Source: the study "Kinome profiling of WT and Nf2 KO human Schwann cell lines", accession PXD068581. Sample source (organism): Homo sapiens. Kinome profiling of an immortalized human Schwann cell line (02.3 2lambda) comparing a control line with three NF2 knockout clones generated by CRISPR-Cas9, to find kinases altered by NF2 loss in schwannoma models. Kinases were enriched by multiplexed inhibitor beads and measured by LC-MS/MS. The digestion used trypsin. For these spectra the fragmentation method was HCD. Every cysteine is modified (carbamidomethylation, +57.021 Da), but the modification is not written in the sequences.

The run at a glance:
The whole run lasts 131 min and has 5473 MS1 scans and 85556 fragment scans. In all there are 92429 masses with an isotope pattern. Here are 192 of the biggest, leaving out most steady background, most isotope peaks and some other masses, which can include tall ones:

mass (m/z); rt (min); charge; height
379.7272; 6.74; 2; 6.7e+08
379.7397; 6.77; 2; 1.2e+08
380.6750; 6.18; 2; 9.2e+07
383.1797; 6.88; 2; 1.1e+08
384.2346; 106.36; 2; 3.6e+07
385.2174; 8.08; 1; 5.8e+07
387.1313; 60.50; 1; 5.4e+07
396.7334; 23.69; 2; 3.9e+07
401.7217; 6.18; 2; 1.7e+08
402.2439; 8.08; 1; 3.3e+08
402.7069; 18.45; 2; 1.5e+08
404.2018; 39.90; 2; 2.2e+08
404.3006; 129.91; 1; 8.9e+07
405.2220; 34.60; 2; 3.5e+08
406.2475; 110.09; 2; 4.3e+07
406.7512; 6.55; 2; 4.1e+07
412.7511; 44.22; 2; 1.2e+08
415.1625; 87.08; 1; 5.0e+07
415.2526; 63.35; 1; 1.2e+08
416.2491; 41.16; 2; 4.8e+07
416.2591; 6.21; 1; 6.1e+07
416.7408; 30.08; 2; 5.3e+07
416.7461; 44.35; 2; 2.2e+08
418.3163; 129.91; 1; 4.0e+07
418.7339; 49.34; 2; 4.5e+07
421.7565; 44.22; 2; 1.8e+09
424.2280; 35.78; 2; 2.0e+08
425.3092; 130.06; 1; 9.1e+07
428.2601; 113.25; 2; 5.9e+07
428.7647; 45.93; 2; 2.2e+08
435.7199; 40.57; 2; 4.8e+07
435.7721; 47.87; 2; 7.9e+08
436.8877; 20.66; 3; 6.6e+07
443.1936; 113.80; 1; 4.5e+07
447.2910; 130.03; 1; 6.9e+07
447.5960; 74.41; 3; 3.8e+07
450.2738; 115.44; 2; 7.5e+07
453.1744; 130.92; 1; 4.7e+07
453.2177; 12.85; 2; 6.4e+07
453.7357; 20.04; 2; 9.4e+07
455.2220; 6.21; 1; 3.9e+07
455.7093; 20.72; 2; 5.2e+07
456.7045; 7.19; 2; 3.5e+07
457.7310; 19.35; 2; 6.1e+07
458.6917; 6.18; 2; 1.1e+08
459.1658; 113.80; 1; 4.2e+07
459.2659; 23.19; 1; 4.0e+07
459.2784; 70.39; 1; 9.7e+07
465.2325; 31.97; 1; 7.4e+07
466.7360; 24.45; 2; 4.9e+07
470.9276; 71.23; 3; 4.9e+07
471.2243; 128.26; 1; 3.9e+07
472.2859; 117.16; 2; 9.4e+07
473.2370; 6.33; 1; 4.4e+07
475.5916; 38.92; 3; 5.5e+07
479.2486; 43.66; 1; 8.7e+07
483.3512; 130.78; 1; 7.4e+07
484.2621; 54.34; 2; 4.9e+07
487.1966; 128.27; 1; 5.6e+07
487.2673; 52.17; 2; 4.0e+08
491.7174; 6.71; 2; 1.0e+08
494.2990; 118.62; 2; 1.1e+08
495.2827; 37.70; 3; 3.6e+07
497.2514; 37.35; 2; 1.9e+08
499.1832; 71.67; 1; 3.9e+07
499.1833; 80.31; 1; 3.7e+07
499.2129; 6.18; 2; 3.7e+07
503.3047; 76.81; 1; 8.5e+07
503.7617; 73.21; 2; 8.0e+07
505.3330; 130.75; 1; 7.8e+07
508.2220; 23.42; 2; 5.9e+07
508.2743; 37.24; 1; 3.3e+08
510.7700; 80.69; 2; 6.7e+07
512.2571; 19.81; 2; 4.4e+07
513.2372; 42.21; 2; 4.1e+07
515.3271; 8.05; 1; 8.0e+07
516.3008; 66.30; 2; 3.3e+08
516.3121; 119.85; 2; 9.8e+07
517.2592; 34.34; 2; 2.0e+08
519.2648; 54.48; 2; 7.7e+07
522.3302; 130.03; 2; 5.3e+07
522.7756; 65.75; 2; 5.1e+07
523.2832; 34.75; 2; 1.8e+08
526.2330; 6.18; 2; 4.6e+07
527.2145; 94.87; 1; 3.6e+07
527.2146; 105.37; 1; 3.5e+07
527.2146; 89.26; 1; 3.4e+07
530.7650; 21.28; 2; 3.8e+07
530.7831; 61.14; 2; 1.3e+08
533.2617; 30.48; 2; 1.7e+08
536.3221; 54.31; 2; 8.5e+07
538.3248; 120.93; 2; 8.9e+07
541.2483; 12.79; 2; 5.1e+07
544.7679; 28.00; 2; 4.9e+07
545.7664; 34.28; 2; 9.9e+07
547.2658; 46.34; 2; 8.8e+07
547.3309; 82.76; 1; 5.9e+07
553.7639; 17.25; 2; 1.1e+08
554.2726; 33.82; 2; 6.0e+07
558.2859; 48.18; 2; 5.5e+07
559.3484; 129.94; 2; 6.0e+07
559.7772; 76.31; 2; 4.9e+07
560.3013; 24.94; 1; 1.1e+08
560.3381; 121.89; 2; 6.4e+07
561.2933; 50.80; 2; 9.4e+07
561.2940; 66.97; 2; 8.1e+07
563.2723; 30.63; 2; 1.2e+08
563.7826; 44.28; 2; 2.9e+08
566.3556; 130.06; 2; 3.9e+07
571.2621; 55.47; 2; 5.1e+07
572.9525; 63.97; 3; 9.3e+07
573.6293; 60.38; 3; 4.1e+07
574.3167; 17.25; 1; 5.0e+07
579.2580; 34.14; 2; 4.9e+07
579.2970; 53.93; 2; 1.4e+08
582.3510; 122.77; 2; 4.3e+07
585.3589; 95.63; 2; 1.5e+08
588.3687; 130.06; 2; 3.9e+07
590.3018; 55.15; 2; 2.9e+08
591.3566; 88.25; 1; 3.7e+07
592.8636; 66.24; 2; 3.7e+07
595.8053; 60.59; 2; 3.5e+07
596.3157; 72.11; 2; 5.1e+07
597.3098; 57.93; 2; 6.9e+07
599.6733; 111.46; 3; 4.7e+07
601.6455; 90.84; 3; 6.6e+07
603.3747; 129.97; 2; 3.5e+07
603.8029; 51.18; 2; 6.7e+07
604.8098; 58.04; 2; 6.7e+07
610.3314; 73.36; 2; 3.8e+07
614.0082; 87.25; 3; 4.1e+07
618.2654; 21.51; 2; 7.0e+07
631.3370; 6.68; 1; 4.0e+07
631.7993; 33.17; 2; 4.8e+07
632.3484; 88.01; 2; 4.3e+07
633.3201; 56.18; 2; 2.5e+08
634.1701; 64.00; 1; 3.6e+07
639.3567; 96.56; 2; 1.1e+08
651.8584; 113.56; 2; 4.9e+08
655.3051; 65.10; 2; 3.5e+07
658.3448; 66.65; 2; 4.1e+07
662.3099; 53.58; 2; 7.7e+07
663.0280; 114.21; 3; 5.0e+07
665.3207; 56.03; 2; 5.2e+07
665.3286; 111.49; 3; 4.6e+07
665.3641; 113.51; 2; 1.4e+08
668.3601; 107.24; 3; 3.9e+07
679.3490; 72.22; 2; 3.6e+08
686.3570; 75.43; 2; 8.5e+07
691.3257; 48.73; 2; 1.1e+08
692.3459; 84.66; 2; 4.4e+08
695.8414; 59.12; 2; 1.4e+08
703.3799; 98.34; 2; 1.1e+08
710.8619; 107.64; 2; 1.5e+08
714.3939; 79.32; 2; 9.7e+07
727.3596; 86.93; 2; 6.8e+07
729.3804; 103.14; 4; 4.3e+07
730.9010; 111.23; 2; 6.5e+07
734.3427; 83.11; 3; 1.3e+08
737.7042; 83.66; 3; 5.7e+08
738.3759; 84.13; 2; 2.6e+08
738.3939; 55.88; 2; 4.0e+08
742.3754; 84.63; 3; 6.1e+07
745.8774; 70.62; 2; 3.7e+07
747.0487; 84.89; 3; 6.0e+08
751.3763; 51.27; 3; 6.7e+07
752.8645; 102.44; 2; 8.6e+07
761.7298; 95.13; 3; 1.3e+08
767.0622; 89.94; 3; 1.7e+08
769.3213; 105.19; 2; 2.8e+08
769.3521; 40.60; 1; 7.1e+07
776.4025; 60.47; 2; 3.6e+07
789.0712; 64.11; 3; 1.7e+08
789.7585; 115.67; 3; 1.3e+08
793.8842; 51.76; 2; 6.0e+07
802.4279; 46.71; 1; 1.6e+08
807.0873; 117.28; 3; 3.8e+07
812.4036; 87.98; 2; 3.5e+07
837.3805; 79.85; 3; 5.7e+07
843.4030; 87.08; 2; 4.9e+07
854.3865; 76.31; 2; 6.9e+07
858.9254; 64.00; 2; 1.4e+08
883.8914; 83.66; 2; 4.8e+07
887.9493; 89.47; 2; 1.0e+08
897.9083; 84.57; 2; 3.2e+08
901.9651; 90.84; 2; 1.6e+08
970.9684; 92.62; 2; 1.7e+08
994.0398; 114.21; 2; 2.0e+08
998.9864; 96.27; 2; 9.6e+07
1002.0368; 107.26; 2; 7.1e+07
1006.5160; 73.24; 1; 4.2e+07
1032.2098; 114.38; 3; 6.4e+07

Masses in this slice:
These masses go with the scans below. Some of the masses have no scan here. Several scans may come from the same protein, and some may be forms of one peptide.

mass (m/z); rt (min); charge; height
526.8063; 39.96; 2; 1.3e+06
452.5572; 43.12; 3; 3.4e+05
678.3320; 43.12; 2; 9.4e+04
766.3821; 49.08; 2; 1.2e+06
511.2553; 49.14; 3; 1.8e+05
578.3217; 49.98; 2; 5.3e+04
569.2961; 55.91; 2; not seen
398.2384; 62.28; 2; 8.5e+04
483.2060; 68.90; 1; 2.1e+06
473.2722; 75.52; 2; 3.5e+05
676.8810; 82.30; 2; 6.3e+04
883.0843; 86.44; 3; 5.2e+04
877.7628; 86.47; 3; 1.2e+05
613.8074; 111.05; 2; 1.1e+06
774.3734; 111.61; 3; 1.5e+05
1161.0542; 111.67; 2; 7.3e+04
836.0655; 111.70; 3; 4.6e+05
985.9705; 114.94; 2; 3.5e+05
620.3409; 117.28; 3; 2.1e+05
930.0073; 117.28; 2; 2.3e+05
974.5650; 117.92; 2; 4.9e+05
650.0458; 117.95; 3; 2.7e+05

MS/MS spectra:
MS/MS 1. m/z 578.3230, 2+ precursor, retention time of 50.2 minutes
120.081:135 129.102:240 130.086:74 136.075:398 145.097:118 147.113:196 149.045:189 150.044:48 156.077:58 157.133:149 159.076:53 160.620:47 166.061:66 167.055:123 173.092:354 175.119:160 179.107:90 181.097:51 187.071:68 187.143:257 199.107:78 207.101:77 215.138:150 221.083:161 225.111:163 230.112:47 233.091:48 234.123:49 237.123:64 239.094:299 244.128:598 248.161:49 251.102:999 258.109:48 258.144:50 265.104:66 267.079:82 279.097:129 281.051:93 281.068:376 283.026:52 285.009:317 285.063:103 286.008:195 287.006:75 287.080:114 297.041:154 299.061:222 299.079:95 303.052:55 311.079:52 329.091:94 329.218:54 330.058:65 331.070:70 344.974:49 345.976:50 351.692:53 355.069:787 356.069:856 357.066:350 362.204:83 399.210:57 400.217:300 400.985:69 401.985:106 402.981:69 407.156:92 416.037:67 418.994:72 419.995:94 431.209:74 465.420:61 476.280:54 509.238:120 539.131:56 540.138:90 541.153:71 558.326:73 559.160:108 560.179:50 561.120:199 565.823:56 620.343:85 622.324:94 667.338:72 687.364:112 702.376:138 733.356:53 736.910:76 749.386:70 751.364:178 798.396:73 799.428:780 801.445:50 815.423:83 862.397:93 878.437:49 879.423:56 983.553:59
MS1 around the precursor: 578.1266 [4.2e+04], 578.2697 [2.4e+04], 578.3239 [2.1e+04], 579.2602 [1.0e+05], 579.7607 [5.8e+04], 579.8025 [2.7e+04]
Best match: TAAIPPESLTR
Certainty: almost certain
Labelled peaks:
175.12: y1
476.28: y4
702.38: y6
351.69: y6²⁺
799.43: y7
400.22: y7²⁺
983.55: y9
173.09: b2
244.13: b3
749.39: b8-H2O
145.10: a2

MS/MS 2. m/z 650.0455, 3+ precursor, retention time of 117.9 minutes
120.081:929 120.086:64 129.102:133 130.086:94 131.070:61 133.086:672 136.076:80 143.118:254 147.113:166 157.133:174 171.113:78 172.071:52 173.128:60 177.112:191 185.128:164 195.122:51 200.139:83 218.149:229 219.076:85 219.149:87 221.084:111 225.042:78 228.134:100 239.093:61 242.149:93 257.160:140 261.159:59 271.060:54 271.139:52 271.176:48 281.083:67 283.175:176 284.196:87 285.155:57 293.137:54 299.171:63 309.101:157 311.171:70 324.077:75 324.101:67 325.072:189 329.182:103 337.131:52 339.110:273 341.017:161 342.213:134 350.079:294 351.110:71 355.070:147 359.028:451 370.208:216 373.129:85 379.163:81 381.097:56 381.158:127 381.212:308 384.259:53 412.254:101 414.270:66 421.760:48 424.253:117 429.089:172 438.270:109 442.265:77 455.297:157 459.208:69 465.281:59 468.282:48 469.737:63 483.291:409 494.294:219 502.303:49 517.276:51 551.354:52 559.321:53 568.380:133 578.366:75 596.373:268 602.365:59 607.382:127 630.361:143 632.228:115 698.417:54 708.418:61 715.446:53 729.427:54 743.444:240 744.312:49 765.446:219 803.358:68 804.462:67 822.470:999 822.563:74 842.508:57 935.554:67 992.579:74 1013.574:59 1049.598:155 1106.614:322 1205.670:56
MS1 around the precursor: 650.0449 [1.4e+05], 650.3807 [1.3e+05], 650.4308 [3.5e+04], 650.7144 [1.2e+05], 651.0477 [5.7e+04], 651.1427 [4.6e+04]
Best match: IAGAGLLFVGGGIGGTILYAK
Certainty: almost certain
Labelled peaks:
147.11: y1
218.15: y2
381.21: y3
494.29: y4
607.38: y5
708.42: y6
765.45: y7
822.47: y8
935.55: y9
468.28: y9²⁺
992.58: y10
1049.60: y11
1106.61: y12
1205.67: y13
185.13: b2
242.15: b3
370.21: b5
483.29: b6
596.37: b7
743.44: b8
842.51: b9
1013.57: b12
129.10: y1-H2O
130.09: y1-NH3
200.14: y2-H2O
804.46: y8-H2O
465.28: b6-H2O
578.37: b7-H2O
157.13: a2
342.21: a5
455.30: a6
568.38: a7
715.45: a8
143.12: int GL-CO
171.11: int GL
172.07: int GGG
228.13: int GGI
261.16: int LF
271.14: int VGGG
284.20: int GLL
285.16: int GGGI
299.17: int GAGL
329.18: int IGGT
120.08: imm F
136.08: imm Y

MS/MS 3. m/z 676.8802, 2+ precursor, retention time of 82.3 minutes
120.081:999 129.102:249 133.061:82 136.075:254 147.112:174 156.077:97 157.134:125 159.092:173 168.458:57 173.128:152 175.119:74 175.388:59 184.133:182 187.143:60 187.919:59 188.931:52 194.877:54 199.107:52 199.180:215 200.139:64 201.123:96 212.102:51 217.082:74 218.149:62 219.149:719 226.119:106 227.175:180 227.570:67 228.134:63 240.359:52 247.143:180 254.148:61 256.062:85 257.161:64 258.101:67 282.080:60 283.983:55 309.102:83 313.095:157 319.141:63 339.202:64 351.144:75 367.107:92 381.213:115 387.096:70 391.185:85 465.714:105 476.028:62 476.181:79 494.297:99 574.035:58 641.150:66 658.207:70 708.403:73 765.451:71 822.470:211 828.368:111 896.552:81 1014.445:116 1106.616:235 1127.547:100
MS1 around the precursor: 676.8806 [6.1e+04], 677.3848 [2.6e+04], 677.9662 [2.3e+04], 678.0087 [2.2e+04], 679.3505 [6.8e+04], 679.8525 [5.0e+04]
Compared with scan 2, this peptide measures about 595.37 Da lighter. The peaks in common include that scan's y1, y2, y3, y4, y7, y8 and y12. Shifted by that mass: scan 2's b9 to 247.14 (b2 here).
Best match: FVGGGIGGTILYAK
Certainty: almost certain
Labelled peaks:
147.11: y1
218.15: y2
381.21: y3
494.30: y4
765.45: y7
822.47: y8
1106.62: y12
247.14: b2
129.10: y1-H2O
200.14: y2-H2O
201.12: y2-NH3
219.15: a2
199.18: int IL-CO
227.18: int IL
228.13: int GGI
120.08: imm F
136.08: imm Y

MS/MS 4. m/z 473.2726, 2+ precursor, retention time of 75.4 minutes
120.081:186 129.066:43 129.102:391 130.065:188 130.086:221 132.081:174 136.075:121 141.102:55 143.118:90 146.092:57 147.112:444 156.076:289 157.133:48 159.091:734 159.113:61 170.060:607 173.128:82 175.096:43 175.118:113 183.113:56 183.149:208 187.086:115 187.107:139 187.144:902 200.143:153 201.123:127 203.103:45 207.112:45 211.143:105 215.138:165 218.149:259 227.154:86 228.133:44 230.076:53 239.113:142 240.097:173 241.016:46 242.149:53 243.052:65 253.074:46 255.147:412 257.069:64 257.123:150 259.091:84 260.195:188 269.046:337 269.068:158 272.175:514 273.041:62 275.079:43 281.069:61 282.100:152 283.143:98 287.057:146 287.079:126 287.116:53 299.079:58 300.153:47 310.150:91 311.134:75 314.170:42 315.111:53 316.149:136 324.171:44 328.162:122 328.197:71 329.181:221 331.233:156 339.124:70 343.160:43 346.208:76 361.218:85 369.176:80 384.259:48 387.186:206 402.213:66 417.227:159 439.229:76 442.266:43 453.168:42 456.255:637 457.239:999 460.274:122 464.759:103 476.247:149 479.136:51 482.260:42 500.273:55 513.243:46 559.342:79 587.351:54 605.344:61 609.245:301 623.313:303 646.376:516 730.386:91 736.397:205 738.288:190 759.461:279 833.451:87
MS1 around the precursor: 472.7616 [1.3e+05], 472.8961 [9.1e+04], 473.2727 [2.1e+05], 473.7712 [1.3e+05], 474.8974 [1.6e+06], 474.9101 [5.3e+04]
Best match: WLSVEALK
Certainty: almost certain
Labelled peaks:
147.11: y1
260.20: y2
331.23: y3
460.27: y4
559.34: y5
646.38: y6
759.46: y7
129.10: y1-H2O
130.09: y1-NH3
442.27: y4-H2O
272.18: a2
464.76: prec-NH3²⁺
300.15: int VEA
314.17: int EAL
316.15: int SVE
387.19: int SVEA
159.09: imm W

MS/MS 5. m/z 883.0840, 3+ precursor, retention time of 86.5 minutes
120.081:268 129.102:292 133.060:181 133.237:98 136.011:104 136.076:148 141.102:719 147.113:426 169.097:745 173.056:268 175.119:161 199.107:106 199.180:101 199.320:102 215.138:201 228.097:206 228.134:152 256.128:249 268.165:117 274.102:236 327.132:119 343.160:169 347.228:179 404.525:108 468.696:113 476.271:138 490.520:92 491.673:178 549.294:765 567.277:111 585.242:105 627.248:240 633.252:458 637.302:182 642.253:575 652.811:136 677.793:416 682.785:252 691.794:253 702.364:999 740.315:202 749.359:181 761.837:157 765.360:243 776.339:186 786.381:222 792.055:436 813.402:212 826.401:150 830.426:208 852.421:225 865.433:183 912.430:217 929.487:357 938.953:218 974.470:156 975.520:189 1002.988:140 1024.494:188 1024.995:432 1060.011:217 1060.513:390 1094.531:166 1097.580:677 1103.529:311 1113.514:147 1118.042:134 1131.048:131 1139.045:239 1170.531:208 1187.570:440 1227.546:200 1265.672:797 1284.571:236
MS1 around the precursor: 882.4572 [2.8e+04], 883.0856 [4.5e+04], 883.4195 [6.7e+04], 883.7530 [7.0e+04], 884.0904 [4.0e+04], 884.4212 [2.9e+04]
Best match: GDTPASATAGDTLSVPAPAVQPEESLK plus a calcium ion in place of two protons (+37.947 Da), site not determined
Certainty: highly likely
Labelled peaks:
147.11: y1
347.23: y3
476.27: y4
702.36: y6
830.43: y7
929.49: y8
1097.58: y10
549.29: y10²⁺
1265.67: y12
1024.49: y20²⁺
1060.01: y21²⁺
1103.53: y22²⁺
1139.05: y23²⁺
1187.57: y24²⁺
792.06: y24³⁺
173.06: b2
274.10: b3
129.10: y1-H2O
813.40: y7-NH3
1094.53: y22-H2O²⁺
256.13: int PAS
268.17: int VPA
1025.00: y20²⁺ M+1
1060.51: y21²⁺ M+1

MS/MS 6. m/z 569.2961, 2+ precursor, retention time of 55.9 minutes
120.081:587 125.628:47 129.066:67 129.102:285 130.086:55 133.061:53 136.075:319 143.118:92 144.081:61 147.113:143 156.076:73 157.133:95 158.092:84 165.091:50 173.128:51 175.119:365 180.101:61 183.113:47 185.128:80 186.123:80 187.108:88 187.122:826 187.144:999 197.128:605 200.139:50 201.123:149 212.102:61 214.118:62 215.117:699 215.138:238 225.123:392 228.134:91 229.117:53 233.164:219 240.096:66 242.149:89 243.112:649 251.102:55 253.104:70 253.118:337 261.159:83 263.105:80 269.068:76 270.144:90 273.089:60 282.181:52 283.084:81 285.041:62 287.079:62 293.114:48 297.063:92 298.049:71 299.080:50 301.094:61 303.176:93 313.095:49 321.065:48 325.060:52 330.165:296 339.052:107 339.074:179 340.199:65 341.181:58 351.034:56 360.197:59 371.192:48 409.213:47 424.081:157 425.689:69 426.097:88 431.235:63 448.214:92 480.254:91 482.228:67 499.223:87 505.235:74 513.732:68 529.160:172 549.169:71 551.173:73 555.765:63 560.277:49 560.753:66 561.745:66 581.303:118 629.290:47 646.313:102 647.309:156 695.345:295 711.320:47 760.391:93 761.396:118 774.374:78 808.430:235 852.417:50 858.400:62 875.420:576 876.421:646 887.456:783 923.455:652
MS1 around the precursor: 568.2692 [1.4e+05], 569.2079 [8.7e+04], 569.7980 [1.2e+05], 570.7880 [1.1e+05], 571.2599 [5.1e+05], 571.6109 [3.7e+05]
Best match: TLDINTAYAR
Certainty: almost certain
Labelled peaks:
175.12: y1
409.21: y3
480.25: y4
581.30: y5
695.35: y6
808.43: y7
923.46: y8
215.14: b2
330.17: b3
158.09: y1-NH3
197.13: b2-H2O
875.42: b8-NH3
187.14: a2
136.08: imm Y
876.42: b8-NH3 M+1

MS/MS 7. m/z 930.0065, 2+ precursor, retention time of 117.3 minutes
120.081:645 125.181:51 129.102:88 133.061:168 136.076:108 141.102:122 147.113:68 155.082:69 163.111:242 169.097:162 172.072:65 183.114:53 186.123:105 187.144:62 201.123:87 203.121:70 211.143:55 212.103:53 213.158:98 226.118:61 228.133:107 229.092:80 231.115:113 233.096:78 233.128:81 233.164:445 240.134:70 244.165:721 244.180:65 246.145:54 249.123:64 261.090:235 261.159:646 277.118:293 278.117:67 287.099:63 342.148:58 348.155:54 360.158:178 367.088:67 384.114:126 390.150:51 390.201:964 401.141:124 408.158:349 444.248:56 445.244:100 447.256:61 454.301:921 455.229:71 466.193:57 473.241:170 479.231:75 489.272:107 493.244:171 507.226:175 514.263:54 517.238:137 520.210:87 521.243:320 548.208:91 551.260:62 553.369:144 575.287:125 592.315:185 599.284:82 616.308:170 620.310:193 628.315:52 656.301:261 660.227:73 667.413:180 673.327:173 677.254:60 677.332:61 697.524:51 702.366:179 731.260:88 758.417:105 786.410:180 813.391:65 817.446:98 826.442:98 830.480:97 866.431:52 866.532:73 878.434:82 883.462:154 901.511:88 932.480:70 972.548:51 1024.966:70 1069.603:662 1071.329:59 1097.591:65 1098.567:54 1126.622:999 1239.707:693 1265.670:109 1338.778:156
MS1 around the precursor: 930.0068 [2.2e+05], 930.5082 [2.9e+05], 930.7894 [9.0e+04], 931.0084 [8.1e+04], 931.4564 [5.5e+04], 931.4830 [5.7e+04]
Best match: LFEMVLGPAAYNVPLPK
Certainty: almost certain
Labelled peaks:
147.11: y1
244.17: y2
454.30: y4
553.37: y5
667.41: y6
830.48: y7
901.51: y8
972.55: y9
1069.60: y10
1126.62: y11
1239.71: y12
1338.78: y13
261.16: b2
390.20: b3
521.24: b4
620.31: b5
129.10: y1-H2O
233.16: a2
493.24: a4
592.32: a5
141.10: int PA-CO
155.08: int GP
169.10: int PA
203.12: int MV-CO
211.14: int PL
213.16: int VL
226.12: int GPA
231.12: int MV
233.10: int EM-CO
240.13: int PAA
249.12: int FE-CO
261.09: int EM
277.12: int FE
342.15: int EMV-H2O
360.16: int EMV
390.15: int FEM-H2O
408.16: int FEM
473.24: int EMVL
507.23: int FEMV
517.24: int PAAYN
616.31: int PAAYNV
120.08: imm F
136.08: imm Y

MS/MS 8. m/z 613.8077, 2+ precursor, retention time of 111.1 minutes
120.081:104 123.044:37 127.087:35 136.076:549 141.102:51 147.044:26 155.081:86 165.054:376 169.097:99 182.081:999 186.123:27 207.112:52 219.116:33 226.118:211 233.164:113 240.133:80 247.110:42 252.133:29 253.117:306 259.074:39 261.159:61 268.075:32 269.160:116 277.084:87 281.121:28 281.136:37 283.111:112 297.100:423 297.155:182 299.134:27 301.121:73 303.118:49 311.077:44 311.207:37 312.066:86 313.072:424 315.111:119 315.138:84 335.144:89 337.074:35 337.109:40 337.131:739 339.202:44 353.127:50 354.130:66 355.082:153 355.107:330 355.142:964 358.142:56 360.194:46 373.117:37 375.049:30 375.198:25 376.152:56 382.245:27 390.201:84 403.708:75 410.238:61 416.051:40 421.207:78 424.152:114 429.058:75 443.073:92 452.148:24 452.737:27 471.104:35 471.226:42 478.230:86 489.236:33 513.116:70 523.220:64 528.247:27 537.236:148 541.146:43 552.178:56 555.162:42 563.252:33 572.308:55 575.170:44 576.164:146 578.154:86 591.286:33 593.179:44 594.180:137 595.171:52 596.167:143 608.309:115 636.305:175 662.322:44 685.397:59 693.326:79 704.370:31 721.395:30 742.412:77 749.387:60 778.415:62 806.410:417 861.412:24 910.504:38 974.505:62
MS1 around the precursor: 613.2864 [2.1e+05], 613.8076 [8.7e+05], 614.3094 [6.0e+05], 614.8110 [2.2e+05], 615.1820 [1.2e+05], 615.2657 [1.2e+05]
Best match: LFEM[+15.9949]VLGPAAY
Certainty: almost certain
Labelled peaks:
182.08: y1
253.12: y2
421.21: y4
478.23: y5
261.16: b2
390.20: b3
537.24: b4
636.31: b5
749.39: b6
806.41: b7
974.51: b9
572.31: b5-CH4SO
742.41: b7-CH4SO
910.50: b9-CH4SO
233.16: a2
608.31: a5
721.40: a6
778.42: a7
226.12: int GPA
240.13: int PAA
297.16: int GPAA
339.20: int LGPA
358.14: int EM[+15.9949]V-H2O
360.19: int M[+15.9949]VL
376.15: int EM[+15.9949]V
424.15: int FEM[+15.9949]
489.24: int EM[+15.9949]VL
523.22: int FEM[+15.9949]V
120.08: imm F
136.08: imm Y

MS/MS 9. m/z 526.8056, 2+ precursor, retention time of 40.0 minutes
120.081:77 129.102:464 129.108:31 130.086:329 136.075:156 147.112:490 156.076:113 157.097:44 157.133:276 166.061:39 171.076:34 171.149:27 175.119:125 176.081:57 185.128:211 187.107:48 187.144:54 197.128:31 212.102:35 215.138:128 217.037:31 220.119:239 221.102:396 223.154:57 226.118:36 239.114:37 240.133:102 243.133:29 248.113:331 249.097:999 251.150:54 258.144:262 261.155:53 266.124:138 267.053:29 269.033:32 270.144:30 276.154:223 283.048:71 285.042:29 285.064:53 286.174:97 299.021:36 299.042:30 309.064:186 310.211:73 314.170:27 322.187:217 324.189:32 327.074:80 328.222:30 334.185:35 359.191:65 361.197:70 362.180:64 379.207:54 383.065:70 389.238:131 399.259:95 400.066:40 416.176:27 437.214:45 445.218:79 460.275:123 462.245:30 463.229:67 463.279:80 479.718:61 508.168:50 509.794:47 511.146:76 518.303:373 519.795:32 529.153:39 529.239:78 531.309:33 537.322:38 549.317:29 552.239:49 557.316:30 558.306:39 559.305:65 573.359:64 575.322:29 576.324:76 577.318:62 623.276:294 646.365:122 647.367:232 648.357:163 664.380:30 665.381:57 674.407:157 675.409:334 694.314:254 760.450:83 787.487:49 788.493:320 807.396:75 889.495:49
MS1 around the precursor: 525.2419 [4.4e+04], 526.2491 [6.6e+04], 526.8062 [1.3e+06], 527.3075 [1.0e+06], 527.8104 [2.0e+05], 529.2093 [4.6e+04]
Best match: QHITLALEK
Certainty: almost certain
Labelled peaks:
147.11: y1
276.15: y2
389.24: y3
460.28: y4
573.36: y5
674.41: y6
787.49: y7
266.12: b2
379.21: b3
664.38: b6
129.10: y1-H2O
130.09: y1-NH3
258.14: y2-H2O
248.11: b2-H2O
249.10: b2-NH3
361.20: b3-H2O
362.18: b3-NH3
462.25: b4-H2O
463.23: b4-NH3
575.32: b5-H2O
646.37: b6-H2O
286.17: int TLA
310.21: int ITL-H2O
314.17: int ALE
328.22: int ITL
399.26: int ITLA

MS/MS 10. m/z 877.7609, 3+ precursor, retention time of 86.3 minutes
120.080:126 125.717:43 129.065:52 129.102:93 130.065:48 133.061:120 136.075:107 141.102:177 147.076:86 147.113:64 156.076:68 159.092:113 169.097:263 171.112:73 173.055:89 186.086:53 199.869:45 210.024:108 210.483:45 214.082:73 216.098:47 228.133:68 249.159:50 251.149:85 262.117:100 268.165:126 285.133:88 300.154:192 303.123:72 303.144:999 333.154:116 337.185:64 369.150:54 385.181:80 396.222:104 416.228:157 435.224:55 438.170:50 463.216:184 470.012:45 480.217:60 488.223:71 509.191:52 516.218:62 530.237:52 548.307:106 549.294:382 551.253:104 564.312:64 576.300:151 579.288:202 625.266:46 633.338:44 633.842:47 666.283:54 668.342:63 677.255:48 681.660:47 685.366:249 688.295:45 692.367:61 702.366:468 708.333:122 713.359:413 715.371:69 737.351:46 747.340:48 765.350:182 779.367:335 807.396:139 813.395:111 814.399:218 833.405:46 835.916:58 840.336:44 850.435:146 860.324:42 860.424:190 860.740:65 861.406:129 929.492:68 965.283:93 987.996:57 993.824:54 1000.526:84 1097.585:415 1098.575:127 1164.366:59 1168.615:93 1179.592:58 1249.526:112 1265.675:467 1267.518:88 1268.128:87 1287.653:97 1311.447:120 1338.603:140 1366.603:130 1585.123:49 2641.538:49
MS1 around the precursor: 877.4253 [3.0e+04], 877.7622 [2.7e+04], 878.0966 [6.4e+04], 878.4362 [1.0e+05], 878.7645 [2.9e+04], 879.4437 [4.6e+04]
Best match: GDTPASATAGDTLSVPAPAVQPEESLK + a sodium ion in place of a proton (+21.982 Da) (site open)
Certainty: about even
Labelled peaks:
147.11: y1
702.37: y6
929.49: y8
1000.53: y9
1097.59: y10
549.29: y10²⁺
1168.62: y11
1265.68: y12
633.34: y12²⁺
1179.59: y24²⁺
173.06: b2
1366.60: b15
129.10: y1-H2O
813.40: y7-NH3
576.30: y11-NH3²⁺
1249.53: b14-H2O
268.17: int VPA
337.19: int PAPA
396.22: int PAVQ
564.31: int PAPAVQ
633.84: y12²⁺ M+1

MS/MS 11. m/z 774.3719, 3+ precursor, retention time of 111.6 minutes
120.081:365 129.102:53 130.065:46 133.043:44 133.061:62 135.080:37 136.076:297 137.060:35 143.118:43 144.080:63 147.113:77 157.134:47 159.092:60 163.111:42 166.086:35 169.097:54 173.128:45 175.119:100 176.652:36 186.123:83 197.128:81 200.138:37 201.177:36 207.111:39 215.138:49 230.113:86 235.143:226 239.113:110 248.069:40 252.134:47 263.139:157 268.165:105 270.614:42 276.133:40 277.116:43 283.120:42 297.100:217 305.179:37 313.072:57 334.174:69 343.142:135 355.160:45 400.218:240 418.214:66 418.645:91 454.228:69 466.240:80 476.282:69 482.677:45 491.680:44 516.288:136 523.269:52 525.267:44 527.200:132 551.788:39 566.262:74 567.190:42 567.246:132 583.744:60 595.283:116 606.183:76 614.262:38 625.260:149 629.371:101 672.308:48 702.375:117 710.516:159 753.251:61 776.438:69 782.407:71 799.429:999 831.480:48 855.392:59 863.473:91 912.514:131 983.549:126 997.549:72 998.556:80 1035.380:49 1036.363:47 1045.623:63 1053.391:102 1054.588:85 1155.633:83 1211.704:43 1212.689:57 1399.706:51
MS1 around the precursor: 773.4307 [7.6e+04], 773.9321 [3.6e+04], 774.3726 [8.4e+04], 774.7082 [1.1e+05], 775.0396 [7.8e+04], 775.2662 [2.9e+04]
Compared with scan 1, the neutral mass is about 1165.46 Da heavier. Shared peaks include scan 1's y1, y4, y6, y7, y7²⁺ and y9.
Best match: CSDNEFTQALTAAIPPESLTR
Certainty: almost certain
Labelled peaks:
175.12: y1
476.28: y4
702.38: y6
799.43: y7
400.22: y7²⁺
912.51: y8
983.55: y9
1054.59: y10
1155.63: y11
248.07: b2
606.18: b5
753.25: b6
1053.39: b9
186.12: y3-H2O²⁺
782.41: y7-NH3
1035.38: b9-H2O
1036.36: b9-NH3
133.04: a1
120.08: imm F

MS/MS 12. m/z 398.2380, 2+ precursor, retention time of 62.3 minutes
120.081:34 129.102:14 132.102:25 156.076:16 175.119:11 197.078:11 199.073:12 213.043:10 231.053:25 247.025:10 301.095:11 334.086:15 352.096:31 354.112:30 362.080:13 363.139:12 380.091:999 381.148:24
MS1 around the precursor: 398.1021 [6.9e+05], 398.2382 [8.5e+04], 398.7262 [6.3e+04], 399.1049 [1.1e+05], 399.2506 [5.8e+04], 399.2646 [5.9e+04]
Best match: QHITLAL
Certainty: less likely
Labelled peaks:
132.10: y1

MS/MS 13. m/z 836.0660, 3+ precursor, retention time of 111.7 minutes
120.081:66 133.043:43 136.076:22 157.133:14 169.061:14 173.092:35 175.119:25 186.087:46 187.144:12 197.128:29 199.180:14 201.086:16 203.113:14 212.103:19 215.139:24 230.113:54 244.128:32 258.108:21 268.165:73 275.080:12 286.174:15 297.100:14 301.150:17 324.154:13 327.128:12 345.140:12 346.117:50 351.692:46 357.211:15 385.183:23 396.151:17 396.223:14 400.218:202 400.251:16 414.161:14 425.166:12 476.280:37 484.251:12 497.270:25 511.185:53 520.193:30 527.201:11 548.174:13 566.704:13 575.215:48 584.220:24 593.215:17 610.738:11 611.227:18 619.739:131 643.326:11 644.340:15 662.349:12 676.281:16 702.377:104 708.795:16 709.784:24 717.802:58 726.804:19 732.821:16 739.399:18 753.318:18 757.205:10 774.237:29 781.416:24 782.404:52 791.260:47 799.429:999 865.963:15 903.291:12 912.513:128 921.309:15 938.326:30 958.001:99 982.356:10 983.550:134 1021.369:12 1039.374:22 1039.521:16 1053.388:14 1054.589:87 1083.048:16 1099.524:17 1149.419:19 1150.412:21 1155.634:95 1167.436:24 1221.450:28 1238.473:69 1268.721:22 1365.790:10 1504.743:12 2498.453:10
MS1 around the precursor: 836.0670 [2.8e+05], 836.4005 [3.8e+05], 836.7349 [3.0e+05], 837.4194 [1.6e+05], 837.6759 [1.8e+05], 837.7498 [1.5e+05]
Relative to scan 11, the neutral mass is about 185.08 Da heavier. Recurring here: that scan's y4, y6, y7, y7²⁺, y8, y9, y10 and y11. Moved by the same mass: scan 11's b5 to 791.26 (b7 here), b6 to 938.33 (b8 here), b9 to 1238.47 (b11 here).
Best match: ANCSDNEFTQALTAAIPPESLTR
Certainty: almost certain
Labelled peaks:
175.12: y1
476.28: y4
702.38: y6
351.69: y6²⁺
799.43: y7
400.22: y7²⁺
912.51: y8
983.55: y9
1054.59: y10
1155.63: y11
1268.72: y12
186.09: b2
346.12: b3
548.17: b5
791.26: b7
938.33: b8
1039.37: b9
1167.44: b10
1238.47: b11
781.42: y7-H2O
782.40: y7-NH3
169.06: b2-NH3
774.24: b7-NH3
921.31: b8-NH3
1021.37: b9-H2O
1149.42: b10-H2O
1150.41: b10-NH3
1221.45: b11-NH3
173.09: int TA
187.14: int LT-CO
197.13: int LT-H2O
212.10: int TQ-H2O
215.14: int LT
230.11: int TQ
244.13: int TAA
268.17: int ALT-H2O
275.08: int NC
286.17: int ALT
301.15: int TQA
324.15: int PPE
357.21: int ALTA
120.08: imm F
133.04: imm C(cam)

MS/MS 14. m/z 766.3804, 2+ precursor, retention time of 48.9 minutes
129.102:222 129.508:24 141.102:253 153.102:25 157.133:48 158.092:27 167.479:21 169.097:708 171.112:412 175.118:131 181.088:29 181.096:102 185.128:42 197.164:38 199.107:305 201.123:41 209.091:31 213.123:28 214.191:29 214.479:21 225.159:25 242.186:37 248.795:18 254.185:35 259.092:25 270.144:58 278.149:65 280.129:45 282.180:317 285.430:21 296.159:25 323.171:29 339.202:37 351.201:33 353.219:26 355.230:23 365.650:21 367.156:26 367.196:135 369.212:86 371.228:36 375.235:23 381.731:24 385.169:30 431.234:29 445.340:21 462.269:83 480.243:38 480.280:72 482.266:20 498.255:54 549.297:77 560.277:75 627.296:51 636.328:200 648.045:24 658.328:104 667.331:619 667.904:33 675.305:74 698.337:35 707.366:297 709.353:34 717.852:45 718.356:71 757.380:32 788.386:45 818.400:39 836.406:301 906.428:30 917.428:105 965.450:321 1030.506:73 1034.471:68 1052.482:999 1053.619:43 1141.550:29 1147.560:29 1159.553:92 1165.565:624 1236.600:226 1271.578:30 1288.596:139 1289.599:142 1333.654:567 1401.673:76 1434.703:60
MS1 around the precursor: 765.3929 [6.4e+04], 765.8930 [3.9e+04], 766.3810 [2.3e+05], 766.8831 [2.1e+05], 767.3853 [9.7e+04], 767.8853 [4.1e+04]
Best match: PTPALSEEASSSSIR
Certainty: almost certain
Labelled peaks:
175.12: y1
375.24: y3
462.27: y4
549.30: y5
636.33: y6
707.37: y7
836.41: y8
965.45: y9
1052.48: y10
1165.57: y11
1236.60: y12
1333.65: y13
667.33: y13²⁺
1434.70: y14
717.85: y14²⁺
199.11: b2
296.16: b3
367.20: b4
480.28: b5
158.09: y1-NH3
818.40: y8-H2O
1034.47: y10-H2O
1147.56: y11-H2O
658.33: y13-H2O²⁺
181.10: b2-H2O
278.15: b3-H2O
171.11: a2
339.20: a4
757.38: prec-H2O²⁺
141.10: int PA-CO
157.13: int AL-CO
169.10: int PA
185.13: int AL
201.12: int LS
259.09: int EE
270.14: int TPA
282.18: int PAL
369.21: int PALS
498.26: int PALSE
627.30: int PALSEE
718.36: y14²⁺ M+1

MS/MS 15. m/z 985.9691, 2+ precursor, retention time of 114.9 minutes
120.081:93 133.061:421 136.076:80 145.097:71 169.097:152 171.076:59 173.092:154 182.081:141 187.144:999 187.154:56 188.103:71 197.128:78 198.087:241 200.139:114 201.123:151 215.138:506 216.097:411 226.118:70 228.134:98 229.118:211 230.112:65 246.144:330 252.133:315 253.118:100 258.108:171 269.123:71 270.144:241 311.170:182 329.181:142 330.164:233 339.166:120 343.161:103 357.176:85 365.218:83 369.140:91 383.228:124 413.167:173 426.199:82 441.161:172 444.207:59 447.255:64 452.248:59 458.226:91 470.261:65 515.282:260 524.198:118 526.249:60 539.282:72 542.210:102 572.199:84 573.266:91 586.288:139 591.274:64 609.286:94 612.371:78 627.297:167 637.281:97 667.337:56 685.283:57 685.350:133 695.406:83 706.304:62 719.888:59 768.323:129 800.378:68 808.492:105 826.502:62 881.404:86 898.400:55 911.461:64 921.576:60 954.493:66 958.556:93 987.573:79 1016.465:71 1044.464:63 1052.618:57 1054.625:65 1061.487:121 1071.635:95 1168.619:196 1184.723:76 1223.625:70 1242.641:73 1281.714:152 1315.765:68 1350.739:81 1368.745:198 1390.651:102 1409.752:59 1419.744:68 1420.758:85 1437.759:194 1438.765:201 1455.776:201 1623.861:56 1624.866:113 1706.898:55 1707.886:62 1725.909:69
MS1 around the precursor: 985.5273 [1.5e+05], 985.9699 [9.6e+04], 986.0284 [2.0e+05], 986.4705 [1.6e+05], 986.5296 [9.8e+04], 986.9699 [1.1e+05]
Best match: LSQEQVDNFTLDINTAY
Certainty: highly likely
Labelled peaks:
182.08: y1
253.12: y2
201.12: b2
329.18: b3
458.23: b4
586.29: b5
685.35: b6
800.38: b7
1061.49: b9
1390.65: b12
311.17: b3-H2O
667.34: b6-H2O
1044.46: b9-NH3
120.08: imm F
136.08: imm Y

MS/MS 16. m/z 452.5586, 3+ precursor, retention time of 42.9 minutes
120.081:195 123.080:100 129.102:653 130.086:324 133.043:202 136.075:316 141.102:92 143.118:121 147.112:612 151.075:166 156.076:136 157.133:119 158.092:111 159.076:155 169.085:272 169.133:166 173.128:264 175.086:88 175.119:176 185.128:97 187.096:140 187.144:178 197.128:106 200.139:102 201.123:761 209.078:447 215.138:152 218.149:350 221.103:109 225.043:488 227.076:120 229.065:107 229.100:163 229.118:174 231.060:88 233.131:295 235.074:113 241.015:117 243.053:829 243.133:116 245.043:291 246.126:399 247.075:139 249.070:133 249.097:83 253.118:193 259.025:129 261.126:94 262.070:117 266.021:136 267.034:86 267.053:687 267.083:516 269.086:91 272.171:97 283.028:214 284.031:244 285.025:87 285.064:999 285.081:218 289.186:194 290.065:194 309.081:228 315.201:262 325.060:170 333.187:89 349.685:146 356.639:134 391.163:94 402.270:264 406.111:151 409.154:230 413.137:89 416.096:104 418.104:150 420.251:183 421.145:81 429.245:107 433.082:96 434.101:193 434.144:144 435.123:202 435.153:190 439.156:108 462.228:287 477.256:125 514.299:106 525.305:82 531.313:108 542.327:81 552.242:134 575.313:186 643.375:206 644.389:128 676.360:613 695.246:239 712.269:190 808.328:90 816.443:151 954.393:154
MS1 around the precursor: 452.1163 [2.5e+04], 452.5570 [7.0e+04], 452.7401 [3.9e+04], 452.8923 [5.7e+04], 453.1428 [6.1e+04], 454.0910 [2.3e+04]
Best match: CIEHGDLELAAK
Certainty: almost certain
Labelled peaks:
147.11: y1
218.15: y2
289.19: y3
402.27: y4
531.31: y5
816.44: y8
477.26: y9²⁺
712.27: b6
356.64: b6²⁺
954.39: b8
129.10: y1-H2O
130.09: y1-NH3
200.14: y2-H2O
201.12: y2-NH3
133.04: a1
246.13: a2

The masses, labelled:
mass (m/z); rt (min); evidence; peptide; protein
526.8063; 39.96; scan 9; QHITLALEK; IMMT
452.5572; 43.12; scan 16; CIEHGDLELAAK; IMMT
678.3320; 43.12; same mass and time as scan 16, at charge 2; CIEHGDLELAAK; IMMT
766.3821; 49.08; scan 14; PTPALSEEASSSSIR; IMMT
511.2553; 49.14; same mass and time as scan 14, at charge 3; PTPALSEEASSSSIR; IMMT
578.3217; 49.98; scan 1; TAAIPPESLTR; IMMT
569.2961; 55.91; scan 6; TLDINTAYAR; IMMT
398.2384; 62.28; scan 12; QHITLAL (only a guess); IMMT, if the peptide is right
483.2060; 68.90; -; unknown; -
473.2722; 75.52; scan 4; WLSVEALK; IMMT
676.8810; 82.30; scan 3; FVGGGIGGTILYAK; IMMT
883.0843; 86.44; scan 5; GDTPASATAGDTLSVPAPAVQPEESLK plus a calcium ion in place of two protons (+37.947 Da), site not determined; a variant or close relative of IMMT
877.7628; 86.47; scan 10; GDTPASATAGDTLSVPAPAVQPEESLK with a sodium ion in place of a proton (+21.982 Da) (unlocalised) (only a guess); a variant or close relative of IMMT, if the peptide is right
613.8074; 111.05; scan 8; LFEM[+15.9949]VLGPAAY; IMMT
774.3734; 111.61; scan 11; CSDNEFTQALTAAIPPESLTR; IMMT
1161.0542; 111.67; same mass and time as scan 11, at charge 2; CSDNEFTQALTAAIPPESLTR; IMMT
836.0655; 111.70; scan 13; ANCSDNEFTQALTAAIPPESLTR; IMMT
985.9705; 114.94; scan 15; LSQEQVDNFTLDINTAY; IMMT
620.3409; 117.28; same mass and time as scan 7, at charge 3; LFEMVLGPAAYNVPLPK; IMMT
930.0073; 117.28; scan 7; LFEMVLGPAAYNVPLPK; IMMT
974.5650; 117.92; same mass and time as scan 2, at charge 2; IAGAGLLFVGGGIGGTILYAK; IMMT
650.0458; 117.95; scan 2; IAGAGLLFVGGGIGGTILYAK; IMMT

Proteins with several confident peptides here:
- Scans 1, 2, 3, 4, 5, 6, 7, 8, 9, 11, 13, 14, 15 and 16: 14 peptides of MICOS complex subunit MIC60 (IMMT, Q16891) or of its close relatives. Scans 10 and 12 may belong here too.